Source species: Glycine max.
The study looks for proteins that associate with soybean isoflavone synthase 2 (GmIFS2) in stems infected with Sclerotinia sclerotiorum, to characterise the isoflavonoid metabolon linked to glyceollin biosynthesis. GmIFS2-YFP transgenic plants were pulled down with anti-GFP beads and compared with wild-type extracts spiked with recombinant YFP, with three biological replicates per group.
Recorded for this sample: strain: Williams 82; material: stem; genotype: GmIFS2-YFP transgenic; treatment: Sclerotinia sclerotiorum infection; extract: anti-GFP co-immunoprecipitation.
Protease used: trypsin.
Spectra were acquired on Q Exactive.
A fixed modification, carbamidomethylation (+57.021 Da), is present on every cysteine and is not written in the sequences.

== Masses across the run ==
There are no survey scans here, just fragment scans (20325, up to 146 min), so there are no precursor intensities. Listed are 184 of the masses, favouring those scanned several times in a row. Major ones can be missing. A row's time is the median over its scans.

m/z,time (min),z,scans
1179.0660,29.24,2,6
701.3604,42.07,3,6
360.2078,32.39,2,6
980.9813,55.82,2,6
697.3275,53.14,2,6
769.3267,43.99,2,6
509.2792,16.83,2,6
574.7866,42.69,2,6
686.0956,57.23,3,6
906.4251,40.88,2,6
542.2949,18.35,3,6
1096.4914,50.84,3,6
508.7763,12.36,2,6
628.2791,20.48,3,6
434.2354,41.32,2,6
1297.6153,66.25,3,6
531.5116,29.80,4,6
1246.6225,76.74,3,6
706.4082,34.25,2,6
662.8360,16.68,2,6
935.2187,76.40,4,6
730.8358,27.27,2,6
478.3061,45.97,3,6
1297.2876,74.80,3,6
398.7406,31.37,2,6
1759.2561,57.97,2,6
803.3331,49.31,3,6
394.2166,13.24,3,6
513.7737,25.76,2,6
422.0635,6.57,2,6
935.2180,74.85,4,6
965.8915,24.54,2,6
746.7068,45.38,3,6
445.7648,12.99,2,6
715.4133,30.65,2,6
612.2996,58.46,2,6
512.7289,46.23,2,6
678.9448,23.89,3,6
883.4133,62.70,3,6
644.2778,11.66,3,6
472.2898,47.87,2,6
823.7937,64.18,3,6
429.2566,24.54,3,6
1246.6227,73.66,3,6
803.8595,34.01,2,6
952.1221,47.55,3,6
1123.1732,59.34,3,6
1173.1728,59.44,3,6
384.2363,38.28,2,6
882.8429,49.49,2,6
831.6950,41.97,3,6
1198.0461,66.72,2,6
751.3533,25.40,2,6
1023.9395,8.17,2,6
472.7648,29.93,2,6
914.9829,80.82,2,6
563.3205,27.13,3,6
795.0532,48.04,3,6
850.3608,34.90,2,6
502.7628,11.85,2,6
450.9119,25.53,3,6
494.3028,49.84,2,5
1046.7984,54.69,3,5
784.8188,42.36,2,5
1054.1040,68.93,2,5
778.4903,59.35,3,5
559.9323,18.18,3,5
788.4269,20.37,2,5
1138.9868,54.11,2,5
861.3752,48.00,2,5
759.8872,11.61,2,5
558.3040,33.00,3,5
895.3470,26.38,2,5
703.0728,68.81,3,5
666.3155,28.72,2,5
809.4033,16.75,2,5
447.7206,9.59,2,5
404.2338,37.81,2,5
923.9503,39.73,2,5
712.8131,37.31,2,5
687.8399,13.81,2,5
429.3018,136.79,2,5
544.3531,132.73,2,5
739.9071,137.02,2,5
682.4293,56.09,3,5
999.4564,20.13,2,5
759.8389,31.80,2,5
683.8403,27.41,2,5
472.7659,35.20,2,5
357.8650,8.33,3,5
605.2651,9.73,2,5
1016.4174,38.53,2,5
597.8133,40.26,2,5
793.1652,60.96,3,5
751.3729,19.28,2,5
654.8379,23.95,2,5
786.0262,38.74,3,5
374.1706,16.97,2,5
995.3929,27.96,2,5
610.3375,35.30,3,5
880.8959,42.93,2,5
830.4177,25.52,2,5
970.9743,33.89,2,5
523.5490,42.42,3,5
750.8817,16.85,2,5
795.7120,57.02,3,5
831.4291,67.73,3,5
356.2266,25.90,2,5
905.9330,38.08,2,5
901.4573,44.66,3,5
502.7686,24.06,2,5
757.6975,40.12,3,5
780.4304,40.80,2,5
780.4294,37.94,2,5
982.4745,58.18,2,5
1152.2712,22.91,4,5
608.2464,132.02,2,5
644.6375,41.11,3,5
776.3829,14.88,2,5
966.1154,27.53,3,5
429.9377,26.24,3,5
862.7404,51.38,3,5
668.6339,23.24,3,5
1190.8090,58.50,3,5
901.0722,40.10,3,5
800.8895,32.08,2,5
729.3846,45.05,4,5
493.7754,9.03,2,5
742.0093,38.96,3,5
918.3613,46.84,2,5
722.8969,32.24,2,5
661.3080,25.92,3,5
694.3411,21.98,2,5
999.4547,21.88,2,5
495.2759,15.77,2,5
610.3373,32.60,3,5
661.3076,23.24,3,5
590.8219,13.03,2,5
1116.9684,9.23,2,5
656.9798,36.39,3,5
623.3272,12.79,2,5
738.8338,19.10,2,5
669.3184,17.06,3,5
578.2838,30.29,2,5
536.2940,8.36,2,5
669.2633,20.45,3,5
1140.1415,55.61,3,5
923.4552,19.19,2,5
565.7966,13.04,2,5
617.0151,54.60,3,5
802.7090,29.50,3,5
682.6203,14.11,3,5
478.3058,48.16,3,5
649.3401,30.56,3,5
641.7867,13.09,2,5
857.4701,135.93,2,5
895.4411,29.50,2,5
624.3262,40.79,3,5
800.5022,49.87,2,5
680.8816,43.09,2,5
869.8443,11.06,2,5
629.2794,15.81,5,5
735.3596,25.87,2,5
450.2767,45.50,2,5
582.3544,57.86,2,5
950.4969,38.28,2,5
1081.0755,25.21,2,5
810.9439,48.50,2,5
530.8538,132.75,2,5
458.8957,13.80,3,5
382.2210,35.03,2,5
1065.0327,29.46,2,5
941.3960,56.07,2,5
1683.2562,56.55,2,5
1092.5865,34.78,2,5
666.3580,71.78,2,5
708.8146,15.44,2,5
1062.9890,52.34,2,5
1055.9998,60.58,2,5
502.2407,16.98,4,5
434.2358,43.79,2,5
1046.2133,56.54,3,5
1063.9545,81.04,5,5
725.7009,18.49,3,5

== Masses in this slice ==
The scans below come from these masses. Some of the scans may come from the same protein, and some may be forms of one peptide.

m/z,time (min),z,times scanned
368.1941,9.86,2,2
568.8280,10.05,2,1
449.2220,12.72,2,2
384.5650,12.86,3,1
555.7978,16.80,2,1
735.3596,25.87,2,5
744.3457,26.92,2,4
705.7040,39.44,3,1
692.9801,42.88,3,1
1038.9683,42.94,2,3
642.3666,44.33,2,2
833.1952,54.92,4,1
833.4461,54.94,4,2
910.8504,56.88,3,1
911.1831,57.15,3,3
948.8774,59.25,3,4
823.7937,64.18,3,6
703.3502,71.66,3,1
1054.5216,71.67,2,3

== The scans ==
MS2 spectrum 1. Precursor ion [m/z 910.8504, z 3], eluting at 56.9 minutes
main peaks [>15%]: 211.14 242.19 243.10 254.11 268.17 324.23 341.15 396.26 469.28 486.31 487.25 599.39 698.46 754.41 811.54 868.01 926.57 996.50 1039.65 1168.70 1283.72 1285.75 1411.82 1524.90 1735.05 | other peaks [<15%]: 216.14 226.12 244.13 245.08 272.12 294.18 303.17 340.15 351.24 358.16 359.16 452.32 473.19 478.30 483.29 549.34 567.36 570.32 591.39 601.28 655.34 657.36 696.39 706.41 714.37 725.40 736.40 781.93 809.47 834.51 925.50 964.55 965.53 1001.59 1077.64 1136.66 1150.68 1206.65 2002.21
Candidate peptides: {"[Acetyl]-AEPSSSKPAVPLLKDELDIVIPTIR": "very strong"}
Protein: a variant or close relative of UDP-arabinopyranose mutase (LOC100788017, I1J637)
Marked peaks:
811.54	y7
1283.72	y11
926.57	y8
486.31	y4
698.46	y6
1168.70	y10
1039.65	y9
1735.05	y15
487.25	internal PSSSK
599.39	y5
1411.82	y12
211.14	internal PL
469.28	y4-NH3
268.17	internal PAV
254.11	internal PSS-H2O
324.23	internal PLL
868.01	y15++
242.19	internal LK
996.50	b10
396.26	internal KPAV
1524.90	y13
243.10	b2
359.16	internal PSSS
272.12	internal PSS
216.14	internal SK
1001.59	y18++
567.36	internal PLLKD
1206.65	b12
696.39	internal PLLKDE
706.41	y12++
478.30	internal PAVPL
473.19	internal DELD
2002.21	y18
244.13	internal KD
452.32	internal PLLK
303.17	internal SSK
1150.68	y10-H2O
591.39	internal PAVPLL
781.93	b15++
358.16	internal DEL
340.15	b3
245.08	internal DE

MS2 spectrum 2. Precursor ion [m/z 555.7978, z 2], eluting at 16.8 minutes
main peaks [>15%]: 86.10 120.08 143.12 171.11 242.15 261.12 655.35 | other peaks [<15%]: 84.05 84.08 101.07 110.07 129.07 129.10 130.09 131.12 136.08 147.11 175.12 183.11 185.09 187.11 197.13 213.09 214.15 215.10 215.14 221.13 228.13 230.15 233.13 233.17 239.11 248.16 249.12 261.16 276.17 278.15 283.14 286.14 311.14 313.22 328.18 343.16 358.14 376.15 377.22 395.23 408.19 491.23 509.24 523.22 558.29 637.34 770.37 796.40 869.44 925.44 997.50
Candidate peptides: {"LGAVDPYFTK": "very strong"}
Protein: a variant or close relative of UDP-arabinopyranose mutase (LOC100788017, I1J637)
Marked peaks:
86.10	imm L/I
171.11	b2
655.35	y5
143.12	a2
242.15	b3
120.08	imm F
261.12	internal PY
395.23	y3
233.13	internal PY-CO
136.08	imm Y
248.16	y2
147.11	y1
408.19	internal PYF
129.10	y1-H2O
376.15	internal DPY
101.07	internal GA-CO
770.37	y6
84.08	imm K-NH3
130.09	y1-NH3
213.09	internal DP
558.29	y4
129.07	internal GA
286.14	internal AVD
215.10	internal VD
509.24	internal PYFT
997.50	y9
230.15	y2-H2O
637.34	y5-H2O
228.13	internal GAV
249.12	internal FT
343.16	internal GAVD
377.22	y3-H2O
523.22	internal DPYF
185.09	internal DP-CO
221.13	internal FT-CO
328.18	y5++
311.14	internal YF
283.14	internal YF-CO
869.44	y7
187.11	internal VD-CO
214.15	a3

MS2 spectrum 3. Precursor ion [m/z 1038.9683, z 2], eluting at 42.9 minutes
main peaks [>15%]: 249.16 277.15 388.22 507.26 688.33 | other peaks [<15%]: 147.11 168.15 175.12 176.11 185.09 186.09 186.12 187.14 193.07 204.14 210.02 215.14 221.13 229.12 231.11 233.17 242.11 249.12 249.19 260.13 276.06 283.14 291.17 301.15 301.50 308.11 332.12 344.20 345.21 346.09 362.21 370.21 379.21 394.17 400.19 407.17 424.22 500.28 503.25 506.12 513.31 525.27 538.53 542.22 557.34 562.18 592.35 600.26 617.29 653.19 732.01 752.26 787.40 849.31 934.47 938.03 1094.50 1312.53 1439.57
Candidate peptides: {"YIFTIDDDCFVANDPSGK": "very strong"}
Protein: a variant or close relative of UDP-arabinopyranose mutase (LOC100788017, I1J637)
Marked peaks:
388.22	y4
249.16	a2
277.15	b2
688.33	y7
507.26	b4-H2O
787.40	y8
249.12	internal FT
344.20	internal IFT-H2O
617.29	y6
204.14	y2
503.25	y5
221.13	internal FT-CO
1439.57	y13
231.11	internal FT-H2O
291.17	y3
370.21	y4-H2O
187.14	internal TI-CO
506.12	internal DDDC
934.47	y9
215.14	internal TI
525.27	b4
1094.50	y10
147.11	y1
424.22	b3
407.17	internal CFV
185.09	internal PS
600.26	y6-NH3
362.21	internal IFT
242.11	internal PSG
276.06	internal DC
186.12	y2-H2O
308.11	internal CF
229.12	internal ID

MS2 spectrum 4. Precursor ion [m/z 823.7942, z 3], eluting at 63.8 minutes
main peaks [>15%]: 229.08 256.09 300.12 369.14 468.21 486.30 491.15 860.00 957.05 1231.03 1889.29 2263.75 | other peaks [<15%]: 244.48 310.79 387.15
Candidate peptides: {"[Acetyl]-ADASVAPPPPLKDELDIVIPTIR": "strong"}
Protein: a variant or close relative of UDP-arabinopyranose mutase (LOC100788017, I1J637)
Marked peaks:
369.14	b4-H2O
860.00	y15++
468.21	b5-H2O
486.30	y4
229.08	b2
957.05	y17++
300.12	b3
387.15	b4

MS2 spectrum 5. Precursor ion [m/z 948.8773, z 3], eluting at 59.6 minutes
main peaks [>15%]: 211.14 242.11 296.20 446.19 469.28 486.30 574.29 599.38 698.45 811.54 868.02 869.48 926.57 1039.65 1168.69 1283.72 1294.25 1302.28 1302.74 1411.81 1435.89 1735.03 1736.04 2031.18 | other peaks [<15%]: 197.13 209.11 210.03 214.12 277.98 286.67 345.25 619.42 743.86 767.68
Candidate peptides: {"[Acetyl]-AQPSSSSKPVVPLLKDELDIVIPTIR": "strong"}
Protein: UDP-arabinopyranose mutase (LOC100788017, I1J637)
Marked peaks:
486.30	y4
1736.04	y15 13C
811.54	y7
242.11	b2
1039.65	y9
1735.03	y15
1283.72	y11
1168.69	y10
698.45	y6
926.57	y8
469.28	y4-NH3
1411.81	y12
599.38	y5
296.20	internal PVV
211.14	internal PL
446.19	internal PSSSS
868.02	y15++
619.42	internal PVVPLL
214.12	a2

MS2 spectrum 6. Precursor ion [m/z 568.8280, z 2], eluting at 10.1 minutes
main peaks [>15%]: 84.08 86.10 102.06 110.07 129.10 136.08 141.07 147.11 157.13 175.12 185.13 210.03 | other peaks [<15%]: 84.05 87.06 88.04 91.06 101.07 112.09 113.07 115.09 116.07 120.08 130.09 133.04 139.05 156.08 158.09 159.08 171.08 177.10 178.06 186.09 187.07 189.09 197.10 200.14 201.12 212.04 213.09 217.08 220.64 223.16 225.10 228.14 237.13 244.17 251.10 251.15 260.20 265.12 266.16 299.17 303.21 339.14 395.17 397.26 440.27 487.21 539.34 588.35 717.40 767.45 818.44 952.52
Candidate peptides: {"AINALEQHIK": "very strong"}
Protein: a variant or close relative of UDP-arabinopyranose mutase (LOC100788017, I1J637)
Marked peaks:
86.10	imm L/I
110.07	imm H
157.13	a2
129.10	y1-H2O
84.08	imm K-NH3
185.13	b2
102.06	imm E
147.11	y1
84.05	imm E-H2O
130.09	y1-NH3
87.06	imm N
299.17	b3
101.07	imm Q
397.26	y3
767.45	y6
395.17	internal EQH
952.52	y8
260.20	y2

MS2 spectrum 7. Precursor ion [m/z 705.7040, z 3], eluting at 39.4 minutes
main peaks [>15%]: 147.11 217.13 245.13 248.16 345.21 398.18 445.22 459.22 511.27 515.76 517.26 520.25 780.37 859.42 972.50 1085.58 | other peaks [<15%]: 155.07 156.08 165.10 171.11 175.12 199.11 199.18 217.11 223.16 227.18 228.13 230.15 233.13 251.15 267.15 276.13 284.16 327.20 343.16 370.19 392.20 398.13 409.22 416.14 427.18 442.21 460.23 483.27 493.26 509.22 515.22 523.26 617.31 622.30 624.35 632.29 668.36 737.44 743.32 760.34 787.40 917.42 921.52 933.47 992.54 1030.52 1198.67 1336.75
Candidate peptides: {"PFFQPYHLIIVQDGDPTK": "very strong"}
Protein: a variant or close relative of UDP-arabinopyranose mutase (LOC100788017, I1J637)
Marked peaks:
345.21	y3
217.13	a2
245.13	b2
459.22	b7++
398.18	internal PYH
859.42	y8
972.50	y9
1085.58	y10
520.25	b4
248.16	y2
517.26	y5
511.27	internal PYHL
515.76	b8++
147.11	y1
780.37	b6
392.20	b3
917.42	b7
276.13	internal FQ
171.11	internal PT-CO
251.15	internal HL
327.20	y3-H2O
624.35	internal PYHLI
760.34	y7
199.11	internal PT
632.29	y6
227.18	internal LI
223.16	internal HL-CO
416.14	internal QDGD
1198.67	y11
743.32	y7-NH3
617.31	b5
1030.52	b8
737.44	internal PYHLII
199.18	internal LI-CO
230.15	y2-H2O
228.13	internal VQ
343.16	internal VQD
668.36	y12++

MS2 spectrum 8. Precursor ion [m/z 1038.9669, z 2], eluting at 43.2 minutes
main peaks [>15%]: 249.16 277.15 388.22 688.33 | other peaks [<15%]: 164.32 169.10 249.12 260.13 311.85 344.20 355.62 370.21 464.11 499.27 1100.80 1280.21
The same precursor as scan 3 and at about the same time. Recurring here: scan 3's b2, y4 and y7.
Candidate peptides: {"YIFTIDDDCFVANDPSGK": "weak"}
Protein: a variant or close relative of UDP-arabinopyranose mutase (LOC100788017, I1J637), if the peptide is right
Marked peaks:
388.22	y4
249.16	a2
688.33	y7
277.15	b2
249.12	internal FT
370.21	y4-H2O

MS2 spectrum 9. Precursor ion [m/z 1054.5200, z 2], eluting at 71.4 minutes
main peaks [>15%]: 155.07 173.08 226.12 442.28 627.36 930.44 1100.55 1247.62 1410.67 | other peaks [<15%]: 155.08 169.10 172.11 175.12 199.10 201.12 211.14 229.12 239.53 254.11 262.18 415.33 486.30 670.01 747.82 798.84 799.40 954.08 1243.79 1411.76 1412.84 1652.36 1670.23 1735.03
Candidate peptides: {"DLIGPAMYFGLMGDGQPIGR": "strong"}
Protein: a variant or close relative of UDP-arabinopyranose mutase (LOC100788017, I1J637)
Marked peaks:
627.36	y6
1100.55	y11
442.28	y4
1410.67	y13
1247.62	y12
930.44	y9
226.12	internal QP
799.40	y8
201.12	a2
155.08	internal GP
229.12	b2
211.14	internal PI
175.12	y1
169.10	internal PA

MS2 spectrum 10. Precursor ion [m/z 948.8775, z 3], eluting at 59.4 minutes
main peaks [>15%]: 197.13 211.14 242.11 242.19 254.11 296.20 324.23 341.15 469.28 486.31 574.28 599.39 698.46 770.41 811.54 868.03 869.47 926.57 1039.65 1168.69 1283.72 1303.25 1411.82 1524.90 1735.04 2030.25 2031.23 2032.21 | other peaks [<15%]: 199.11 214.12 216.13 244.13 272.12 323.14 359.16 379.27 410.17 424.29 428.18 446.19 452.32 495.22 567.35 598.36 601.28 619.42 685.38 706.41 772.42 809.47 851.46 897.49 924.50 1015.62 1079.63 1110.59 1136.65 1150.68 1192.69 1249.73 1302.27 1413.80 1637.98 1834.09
The same precursor as scan 5 and at about the same time. Shared peaks include scan 5's y7, y8, y9, y10, y11, y12, y15 and y15++.
Candidate peptides: {"[Acetyl]-AQPSSSSKPVVPLLKDELDIVIPTIR": "very strong"}
Protein: UDP-arabinopyranose mutase (LOC100788017, I1J637)
Marked peaks:
811.54	y7
1283.72	y11
486.31	y4
926.57	y8
1735.04	y15
698.46	y6
242.11	b2
574.28	internal PSSSSK
1168.69	y10
1039.65	y9
1411.82	y12
599.39	y5
2030.25	y18
469.28	y4-NH3
197.13	internal PV
211.14	internal PL
254.11	internal PSS-H2O
296.20	internal PVV
868.03	y15++
324.23	internal PLL
1524.90	y13
242.19	internal LK
216.13	internal SK
424.29	internal KPVV
567.35	internal PLLKD
1015.62	y18++
706.41	y12++
446.19	internal PSSSS
359.16	internal PSSS
272.12	internal PSS
452.32	internal PLLK
214.12	a2
244.13	internal KD
1834.09	y16
1150.68	y10-H2O
1110.59	b11
199.11	internal PT
495.22	b5-H2O
619.42	internal PVVPLL
1637.98	y14

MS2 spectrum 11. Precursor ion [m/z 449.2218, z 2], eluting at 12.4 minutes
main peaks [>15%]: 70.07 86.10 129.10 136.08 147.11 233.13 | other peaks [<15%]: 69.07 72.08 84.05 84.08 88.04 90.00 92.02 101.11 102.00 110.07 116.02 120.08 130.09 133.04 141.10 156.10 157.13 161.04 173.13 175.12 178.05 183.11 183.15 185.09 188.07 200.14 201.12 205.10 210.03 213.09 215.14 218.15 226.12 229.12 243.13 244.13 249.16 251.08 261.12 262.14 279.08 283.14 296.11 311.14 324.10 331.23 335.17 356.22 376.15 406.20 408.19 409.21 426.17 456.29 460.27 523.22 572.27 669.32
Candidate peptides: {"IDPYFDK": "very strong"}
Protein: a variant or close relative of UDP-arabinopyranose mutase (LOC100788017, I1J637)
Marked peaks:
86.10	imm L/I
70.07	imm P
129.10	y1-H2O
147.11	y1
136.08	imm Y
233.13	internal PY-CO
84.08	imm K-NH3
201.12	a2
261.12	internal PY
409.21	y3
262.14	y2
130.09	y1-NH3
120.08	imm F
229.12	b2
572.27	y4
669.32	y5
283.14	internal YF-CO
335.17	y5++
523.22	internal DPYF
213.09	internal DP
426.17	internal YFD
408.19	internal PYF
185.09	internal DP-CO
376.15	internal DPY
101.11	imm K
311.14	internal YF
88.04	imm D

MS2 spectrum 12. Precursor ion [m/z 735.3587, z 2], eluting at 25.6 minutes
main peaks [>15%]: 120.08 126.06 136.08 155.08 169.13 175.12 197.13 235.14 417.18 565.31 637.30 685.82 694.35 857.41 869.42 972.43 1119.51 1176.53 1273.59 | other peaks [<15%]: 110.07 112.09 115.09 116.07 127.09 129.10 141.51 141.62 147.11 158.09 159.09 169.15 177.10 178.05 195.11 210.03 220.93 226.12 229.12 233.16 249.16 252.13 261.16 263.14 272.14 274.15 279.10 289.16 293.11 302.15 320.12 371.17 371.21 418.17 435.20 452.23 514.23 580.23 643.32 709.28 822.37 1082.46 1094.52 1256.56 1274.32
Candidate peptides: {"VPPGFDYELYNR": "very strong"}
Protein: a variant or close relative of UDP-arabinopyranose mutase (LOC100788017, I1J637)
Marked peaks:
1273.59	y10
169.13	a2
857.41	y6
136.08	imm Y
120.08	imm F
685.82	y11++
1176.53	y9
197.13	b2
155.08	internal PG
175.12	y1
637.30	y10++
565.31	y4
417.18	internal PGFD
972.43	y7
694.35	y5
1119.51	y8
127.09	internal PG-CO
452.23	y3
272.14	y2-NH3
289.16	y2
302.15	internal PGF
1256.56	y10-NH3
514.23	internal PPGFD
709.28	internal PGFDYE
435.20	y3-NH3
158.09	y1-NH3
252.13	internal PPG
112.09	imm R-NH3
293.11	internal YE
195.11	internal PP
320.12	internal GFD
279.10	internal DY

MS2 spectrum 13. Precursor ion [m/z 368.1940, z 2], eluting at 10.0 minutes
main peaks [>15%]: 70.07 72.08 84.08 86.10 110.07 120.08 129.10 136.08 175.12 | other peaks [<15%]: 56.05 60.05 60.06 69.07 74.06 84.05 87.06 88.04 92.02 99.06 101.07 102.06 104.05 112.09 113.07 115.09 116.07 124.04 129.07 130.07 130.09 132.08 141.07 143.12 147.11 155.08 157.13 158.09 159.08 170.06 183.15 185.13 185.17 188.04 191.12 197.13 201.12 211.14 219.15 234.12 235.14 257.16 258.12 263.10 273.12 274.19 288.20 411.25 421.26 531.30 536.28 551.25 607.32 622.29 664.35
Candidate peptides: {"AGADFVR": "very strong"}
Protein: a variant or close relative of UDP-arabinopyranose mutase (LOC100788017, I1J637)
Marked peaks:
120.08	imm F
175.12	y1
72.08	imm V
101.07	a2
129.07	b2
158.09	y1-NH3
112.09	imm R-NH3
421.26	y3
536.28	y4
257.16	y2-NH3
274.19	y2
88.04	imm D
664.35	y6
607.32	y5

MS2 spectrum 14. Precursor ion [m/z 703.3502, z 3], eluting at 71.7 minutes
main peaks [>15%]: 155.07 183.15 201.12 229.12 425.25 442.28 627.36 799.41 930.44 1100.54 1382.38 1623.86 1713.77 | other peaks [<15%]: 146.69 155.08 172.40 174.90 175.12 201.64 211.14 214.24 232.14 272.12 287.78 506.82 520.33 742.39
The same neutral mass as scan 9, in a different charge state and at about the same time. Shared peaks include scan 9's b2, y1, y4, y6, y8, y9 and y11.
Candidate peptides: {"DLIGPAMYFGLMGDGQPIGR": "strong"}
Protein: a variant or close relative of UDP-arabinopyranose mutase (LOC100788017, I1J637)
Marked peaks:
442.28	y4
799.41	y8
201.12	a2
627.36	y6
229.12	b2
183.15	internal PI-CO
1100.54	y11
425.25	y4-NH3
930.44	y9
742.39	y7
175.12	y1
211.14	internal PI
232.14	y2
155.08	internal GP

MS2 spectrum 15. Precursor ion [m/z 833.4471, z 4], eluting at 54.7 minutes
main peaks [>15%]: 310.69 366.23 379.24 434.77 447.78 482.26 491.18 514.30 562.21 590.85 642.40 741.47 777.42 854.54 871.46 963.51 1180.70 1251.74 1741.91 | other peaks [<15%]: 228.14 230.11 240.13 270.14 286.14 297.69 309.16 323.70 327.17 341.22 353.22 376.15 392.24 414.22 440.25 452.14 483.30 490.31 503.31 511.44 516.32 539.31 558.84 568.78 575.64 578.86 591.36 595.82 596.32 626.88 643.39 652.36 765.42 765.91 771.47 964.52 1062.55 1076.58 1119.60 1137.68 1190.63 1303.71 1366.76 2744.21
Candidate peptides: {"EGVPTAISHGLWLNIPDYDAPTQLVKPLER as its M+1 isotope": "strong"}
Protein: a variant or close relative of UDP-arabinopyranose mutase (LOC100788017, I1J637)
Marked peaks:
1180.70	y10
514.30	y4
642.40	y5
741.47	y6
491.18	internal PDYD
871.46	y15++
1741.91	y15
562.21	internal PDYDA
854.54	y7
590.85	y10++
1251.74	y11
376.15	internal PDY
765.42	y13++
309.16	internal PTQ-H2O
1366.76	y12
483.30	y8-NH3++
341.22	internal LNI
270.14	internal PTA
327.17	internal PTQ
1062.55	b11
286.14	b3
228.14	internal LN
440.25	internal PTQL
230.11	internal TQ

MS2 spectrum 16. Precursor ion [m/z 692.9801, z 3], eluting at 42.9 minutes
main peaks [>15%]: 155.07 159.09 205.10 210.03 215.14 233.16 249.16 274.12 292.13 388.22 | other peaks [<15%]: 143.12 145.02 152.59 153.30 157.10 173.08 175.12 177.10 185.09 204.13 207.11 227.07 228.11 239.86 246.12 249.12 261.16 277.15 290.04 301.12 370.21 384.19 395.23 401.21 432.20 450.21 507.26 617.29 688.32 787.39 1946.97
The same neutral mass as scan 3, in a different charge state and at about the same time. Recurring here: scan 3's b2, y2, y4, y6, y7 and y8.
Candidate peptides: {"YIFTIDDDCFVANDPSGK": "strong"}
Protein: a variant or close relative of UDP-arabinopyranose mutase (LOC100788017, I1J637)
Marked peaks:
388.22	y4
249.16	a2
688.32	y7
617.29	y6
204.13	y2
277.15	b2
787.39	y8
507.26	b4-H2O
370.21	y4-H2O

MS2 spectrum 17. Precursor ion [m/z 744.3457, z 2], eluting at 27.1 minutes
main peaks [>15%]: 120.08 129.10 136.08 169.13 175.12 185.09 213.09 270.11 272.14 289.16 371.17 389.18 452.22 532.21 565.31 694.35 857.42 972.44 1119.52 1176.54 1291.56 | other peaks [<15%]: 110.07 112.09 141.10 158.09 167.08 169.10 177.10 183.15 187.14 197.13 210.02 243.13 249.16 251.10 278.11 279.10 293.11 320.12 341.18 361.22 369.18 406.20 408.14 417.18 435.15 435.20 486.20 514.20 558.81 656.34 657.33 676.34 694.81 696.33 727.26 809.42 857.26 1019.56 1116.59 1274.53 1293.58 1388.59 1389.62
Candidate peptides: {"VPDGFDYELYNR": "very strong"}
Protein: a variant or close relative of UDP-arabinopyranose mutase (LOC100788017, I1J637)
Marked peaks:
213.09	internal PD
857.42	y6
1291.56	y10
972.44	y7
1176.54	y9
270.11	internal PDG
185.09	internal PD-CO
175.12	y1
694.35	y5
136.08	imm Y
565.31	y4
120.08	imm F
169.13	a2
452.22	y3
532.21	internal PDGFD
1119.52	y8
272.14	y2-NH3
289.16	y2
197.13	b2
417.18	internal PDGF
293.11	internal YE
1274.53	y10-NH3
694.81	y11++
408.14	internal DYE
435.15	internal DGFD
435.20	y3-NH3
112.09	imm R-NH3
320.12	internal DGF
158.09	y1-NH3
278.11	internal YN
243.13	internal EL
406.20	internal YEL
279.10	internal DY
676.34	y5-H2O
369.18	b4
251.10	internal DY-CO
341.18	a4

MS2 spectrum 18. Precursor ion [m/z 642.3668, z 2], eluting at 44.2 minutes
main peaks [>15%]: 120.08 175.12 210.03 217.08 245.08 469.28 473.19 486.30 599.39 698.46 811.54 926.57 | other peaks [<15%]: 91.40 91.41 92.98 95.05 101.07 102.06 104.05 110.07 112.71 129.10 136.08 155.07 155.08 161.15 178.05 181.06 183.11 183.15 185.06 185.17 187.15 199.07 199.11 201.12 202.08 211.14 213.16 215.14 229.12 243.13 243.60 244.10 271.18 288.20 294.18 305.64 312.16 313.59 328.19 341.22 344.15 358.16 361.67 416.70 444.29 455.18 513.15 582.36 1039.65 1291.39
Relative to scan 1, this peptide measures about 1446.81 Da lighter. The peaks in common include that scan's y4, y5, y6, y7, y8 and y9.
Candidate peptides: {"DELDIVIPTIR": "very strong"}
Protein: UDP-arabinopyranose mutase (LOC100788017, I1J637)
Marked peaks:
245.08	b2
217.08	a2
698.46	y6
486.30	y4
599.39	y5
811.54	y7
469.28	y4-NH3
926.57	y8
175.12	y1
473.19	b4
229.12	internal LD
201.12	internal LD-CO
358.16	b3
102.06	imm E
341.22	y6-NH3++
328.19	internal DIV
243.13	internal EL
199.11	internal PT
271.18	y2-NH3
1039.65	y9
582.36	y5-NH3
215.14	internal TI
187.15	internal TI-CO
185.17	internal IV-CO
455.18	b4-H2O
183.15	internal IP-CO
288.20	y2
213.16	internal IV
211.14	internal IP

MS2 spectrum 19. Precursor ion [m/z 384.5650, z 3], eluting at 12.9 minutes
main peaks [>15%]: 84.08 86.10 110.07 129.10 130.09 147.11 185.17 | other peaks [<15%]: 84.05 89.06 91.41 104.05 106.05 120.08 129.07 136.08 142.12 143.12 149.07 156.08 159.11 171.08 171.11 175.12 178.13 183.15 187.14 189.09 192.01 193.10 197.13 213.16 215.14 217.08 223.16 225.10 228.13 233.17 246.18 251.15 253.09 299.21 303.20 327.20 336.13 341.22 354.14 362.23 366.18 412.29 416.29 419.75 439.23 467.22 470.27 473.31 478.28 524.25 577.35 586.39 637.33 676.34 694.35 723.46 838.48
Candidate peptides: {"VITDHLGLGVK": "very strong"}
Protein: a variant or close relative of UDP-arabinopyranose mutase (LOC100788017, I1J637)
Marked peaks:
86.10	imm L/I
110.07	imm H
129.10	y1-H2O
147.11	y1
84.08	imm K-NH3
130.09	y1-NH3
185.17	a2
473.31	y5
354.14	internal TDH
362.23	y7++
586.39	y6
253.09	internal DH
303.20	y3
336.13	internal TDH-H2O
246.18	y2
251.15	internal HL
228.13	internal GLG
223.16	internal HL-CO
467.22	internal ITDH
225.10	internal DH-CO
723.46	y7
470.27	y9++
189.09	internal TD-CO
187.14	internal IT-CO
213.16	b2
217.08	internal TD
416.29	y4
171.11	internal LG
366.18	internal DHL
143.12	internal LG-CO
341.22	internal LGLG
419.75	y8++
197.13	internal IT-H2O
327.20	internal GLGV
838.48	y8
215.14	internal IT

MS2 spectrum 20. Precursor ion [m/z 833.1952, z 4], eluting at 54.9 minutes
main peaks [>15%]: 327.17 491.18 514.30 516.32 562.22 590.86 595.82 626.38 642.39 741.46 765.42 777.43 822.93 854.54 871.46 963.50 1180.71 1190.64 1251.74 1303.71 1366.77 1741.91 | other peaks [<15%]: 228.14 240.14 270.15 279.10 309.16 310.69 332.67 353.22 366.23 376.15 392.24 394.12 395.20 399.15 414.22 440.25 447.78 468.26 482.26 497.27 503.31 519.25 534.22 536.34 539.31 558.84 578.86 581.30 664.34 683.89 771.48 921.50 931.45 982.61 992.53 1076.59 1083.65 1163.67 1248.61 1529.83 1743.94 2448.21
Candidate peptides: {"EGVPTAISHGLWLNIPDYDAPTQLVKPLER": "strong"}
Protein: a variant or close relative of UDP-arabinopyranose mutase (LOC100788017, I1J637)
Marked peaks:
1180.71	y10
514.30	y4
491.18	internal PDYD
871.46	y15++
642.39	y5
590.86	y10++
741.46	y6
854.54	y7
626.38	y11++
1251.74	y11
1741.91	y15
765.42	y13++
562.22	internal PDYDA
327.17	internal PTQ
1366.77	y12
822.93	y14++
1083.65	y9
440.25	internal PTQL
1163.67	y10-NH3
279.10	internal DY
394.12	internal DYD
270.15	internal PTA
228.14	internal LN
395.20	internal ISHG
683.89	y12++
982.61	y8
581.30	y15+++
376.15	internal PDY
1529.83	y13
497.27	y4-NH3
931.45	b10-H2O
309.16	internal PTQ-H2O

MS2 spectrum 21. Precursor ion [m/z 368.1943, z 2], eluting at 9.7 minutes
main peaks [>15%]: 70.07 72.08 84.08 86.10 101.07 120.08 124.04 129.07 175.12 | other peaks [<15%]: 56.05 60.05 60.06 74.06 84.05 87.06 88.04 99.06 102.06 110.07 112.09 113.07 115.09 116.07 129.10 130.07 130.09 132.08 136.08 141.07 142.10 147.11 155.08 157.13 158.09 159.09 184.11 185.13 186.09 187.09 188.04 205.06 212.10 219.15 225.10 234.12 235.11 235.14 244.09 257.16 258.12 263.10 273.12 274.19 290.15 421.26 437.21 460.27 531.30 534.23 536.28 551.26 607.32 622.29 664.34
Same precursor as scan 13 and at about the same time. Shared peaks include scan 13's b2, y1, y2, y3, y4, y5 and y6.
Candidate peptides: {"AGADFVR": "very strong"}
Protein: a variant or close relative of UDP-arabinopyranose mutase (LOC100788017, I1J637)
Marked peaks:
175.12	y1
120.08	imm F
129.07	b2
101.07	a2
72.08	imm V
421.26	y3
158.09	y1-NH3
536.28	y4
257.16	y2-NH3
664.34	y6
274.19	y2
112.09	imm R-NH3
244.09	internal GAD
607.32	y5
88.04	imm D

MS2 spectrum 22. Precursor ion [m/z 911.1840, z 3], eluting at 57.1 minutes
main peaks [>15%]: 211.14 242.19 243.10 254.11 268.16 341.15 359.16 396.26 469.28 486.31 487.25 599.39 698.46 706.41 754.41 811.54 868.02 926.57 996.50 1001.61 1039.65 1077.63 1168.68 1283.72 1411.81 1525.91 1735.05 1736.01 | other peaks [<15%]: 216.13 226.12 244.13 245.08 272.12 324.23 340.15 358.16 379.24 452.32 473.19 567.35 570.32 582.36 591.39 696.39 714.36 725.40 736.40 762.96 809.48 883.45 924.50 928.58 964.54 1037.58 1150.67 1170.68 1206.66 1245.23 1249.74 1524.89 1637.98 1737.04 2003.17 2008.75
Relative to scan 18, the neutral mass is about 1447.81 Da heavier. The peaks in common include that scan's y4, y5, y6, y7, y8 and y9.
Candidate peptides: {"QPSSSSKPVVPLLKDELDIVIPTIR": "strong"}
Protein: UDP-arabinopyranose mutase (LOC100788017, I1J637)
Marked peaks:
1283.72	y11
486.31	y4
811.54	y7
926.57	y8
698.46	y6
1735.05	y15
1411.81	y12
1168.68	y10
599.39	y5
1039.65	y9
211.14	internal PL
469.28	y4-NH3
868.02	y15++
254.11	internal PSS-H2O
242.19	internal LK
359.16	internal PSSS
706.41	y12++
324.23	internal PLL
216.13	internal SK
696.39	internal PLLKDE
1524.89	y13
473.19	internal DELD
272.12	internal PSS
1245.23	y23-NH3++
245.08	internal DE
244.13	internal KD
226.12	b2
567.35	internal PLLKD
340.15	internal DEL-H2O
1150.67	y10-H2O
762.96	y13++
582.36	y5-NH3
452.32	internal PLLK
358.16	internal DEL
1637.98	y14

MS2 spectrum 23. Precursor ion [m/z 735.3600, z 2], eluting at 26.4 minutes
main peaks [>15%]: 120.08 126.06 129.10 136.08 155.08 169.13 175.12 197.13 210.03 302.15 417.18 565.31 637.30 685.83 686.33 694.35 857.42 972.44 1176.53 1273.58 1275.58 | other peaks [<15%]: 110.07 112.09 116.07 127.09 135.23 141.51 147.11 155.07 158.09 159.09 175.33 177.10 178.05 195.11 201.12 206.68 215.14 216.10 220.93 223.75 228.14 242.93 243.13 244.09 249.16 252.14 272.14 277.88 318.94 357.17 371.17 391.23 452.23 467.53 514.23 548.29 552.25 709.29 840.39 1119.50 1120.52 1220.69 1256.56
Same precursor as scan 12. Recurring here: scan 12's y5, y6, y7, y8, y9, y10, y10++ and y11++.
Candidate peptides: {"VPPGFDYELYNR": "very strong"}
Protein: a variant or close relative of UDP-arabinopyranose mutase (LOC100788017, I1J637)
Marked peaks:
169.13	a2
1273.58	y10
857.42	y6
120.08	imm F
1176.53	y9
175.12	y1
155.08	internal PG
136.08	imm Y
686.33	y11++ 13C
197.13	b2
417.18	internal PGFD
685.83	y11++
637.30	y10++
565.31	y4
972.44	y7
694.35	y5
302.15	internal PGF
452.23	y3
215.14	internal EL-CO
1119.50	y8
514.23	internal PPGFD
158.09	y1-NH3
127.09	internal PG-CO
272.14	y2-NH3
252.14	internal PPG
709.29	internal PGFDYE
548.29	y4-NH3
1256.56	y10-NH3
112.09	imm R-NH3
840.39	y6-NH3
195.11	internal PP
243.13	internal EL

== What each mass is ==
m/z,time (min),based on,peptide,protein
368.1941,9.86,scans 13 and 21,AGADFVR,a variant or close relative of UDP-arabinopyranose mutase (I1J637)
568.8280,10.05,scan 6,AINALEQHIK,a variant or close relative of UDP-arabinopyranose mutase (I1J637)
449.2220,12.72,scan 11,IDPYFDK,a variant or close relative of UDP-arabinopyranose mutase (I1J637)
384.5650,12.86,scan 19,VITDHLGLGVK,a variant or close relative of UDP-arabinopyranose mutase (I1J637)
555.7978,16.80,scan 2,LGAVDPYFTK,a variant or close relative of UDP-arabinopyranose mutase (I1J637)
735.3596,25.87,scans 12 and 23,VPPGFDYELYNR,a variant or close relative of UDP-arabinopyranose mutase (I1J637)
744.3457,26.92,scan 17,VPDGFDYELYNR,a variant or close relative of UDP-arabinopyranose mutase (I1J637)
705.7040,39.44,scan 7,PFFQPYHLIIVQDGDPTK,a variant or close relative of UDP-arabinopyranose mutase (I1J637)
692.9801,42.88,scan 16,YIFTIDDDCFVANDPSGK,a variant or close relative of UDP-arabinopyranose mutase (I1J637)
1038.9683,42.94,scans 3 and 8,YIFTIDDDCFVANDPSGK,a variant or close relative of UDP-arabinopyranose mutase (I1J637)
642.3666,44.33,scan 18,DELDIVIPTIR,UDP-arabinopyranose mutase (I1J637)
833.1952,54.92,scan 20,EGVPTAISHGLWLNIPDYDAPTQLVKPLER,a variant or close relative of UDP-arabinopyranose mutase (I1J637)
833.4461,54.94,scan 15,EGVPTAISHGLWLNIPDYDAPTQLVKPLER as its M+1 isotope,a variant or close relative of UDP-arabinopyranose mutase (I1J637)
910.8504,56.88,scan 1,[Acetyl]-AEPSSSKPAVPLLKDELDIVIPTIR,a variant or close relative of UDP-arabinopyranose mutase (I1J637)
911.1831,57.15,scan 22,QPSSSSKPVVPLLKDELDIVIPTIR,UDP-arabinopyranose mutase (I1J637)
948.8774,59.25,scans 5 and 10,[Acetyl]-AQPSSSSKPVVPLLKDELDIVIPTIR,UDP-arabinopyranose mutase (I1J637)
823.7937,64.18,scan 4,[Acetyl]-ADASVAPPPPLKDELDIVIPTIR,a variant or close relative of UDP-arabinopyranose mutase (I1J637)
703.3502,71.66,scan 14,DLIGPAMYFGLMGDGQPIGR,a variant or close relative of UDP-arabinopyranose mutase (I1J637)
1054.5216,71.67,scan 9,DLIGPAMYFGLMGDGQPIGR,a variant or close relative of UDP-arabinopyranose mutase (I1J637)

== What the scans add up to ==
- Scans 1, 2, 3, 4, 5, 6, 7, 9, 10, 11, 12, 13, 14, 15, 16, 17, 18, 19, 20, 21, 22 and 23: 16 peptides of UDP-arabinopyranose mutase (LOC100788017, I1J637) or of its close relatives. Scan 8 may belong here too.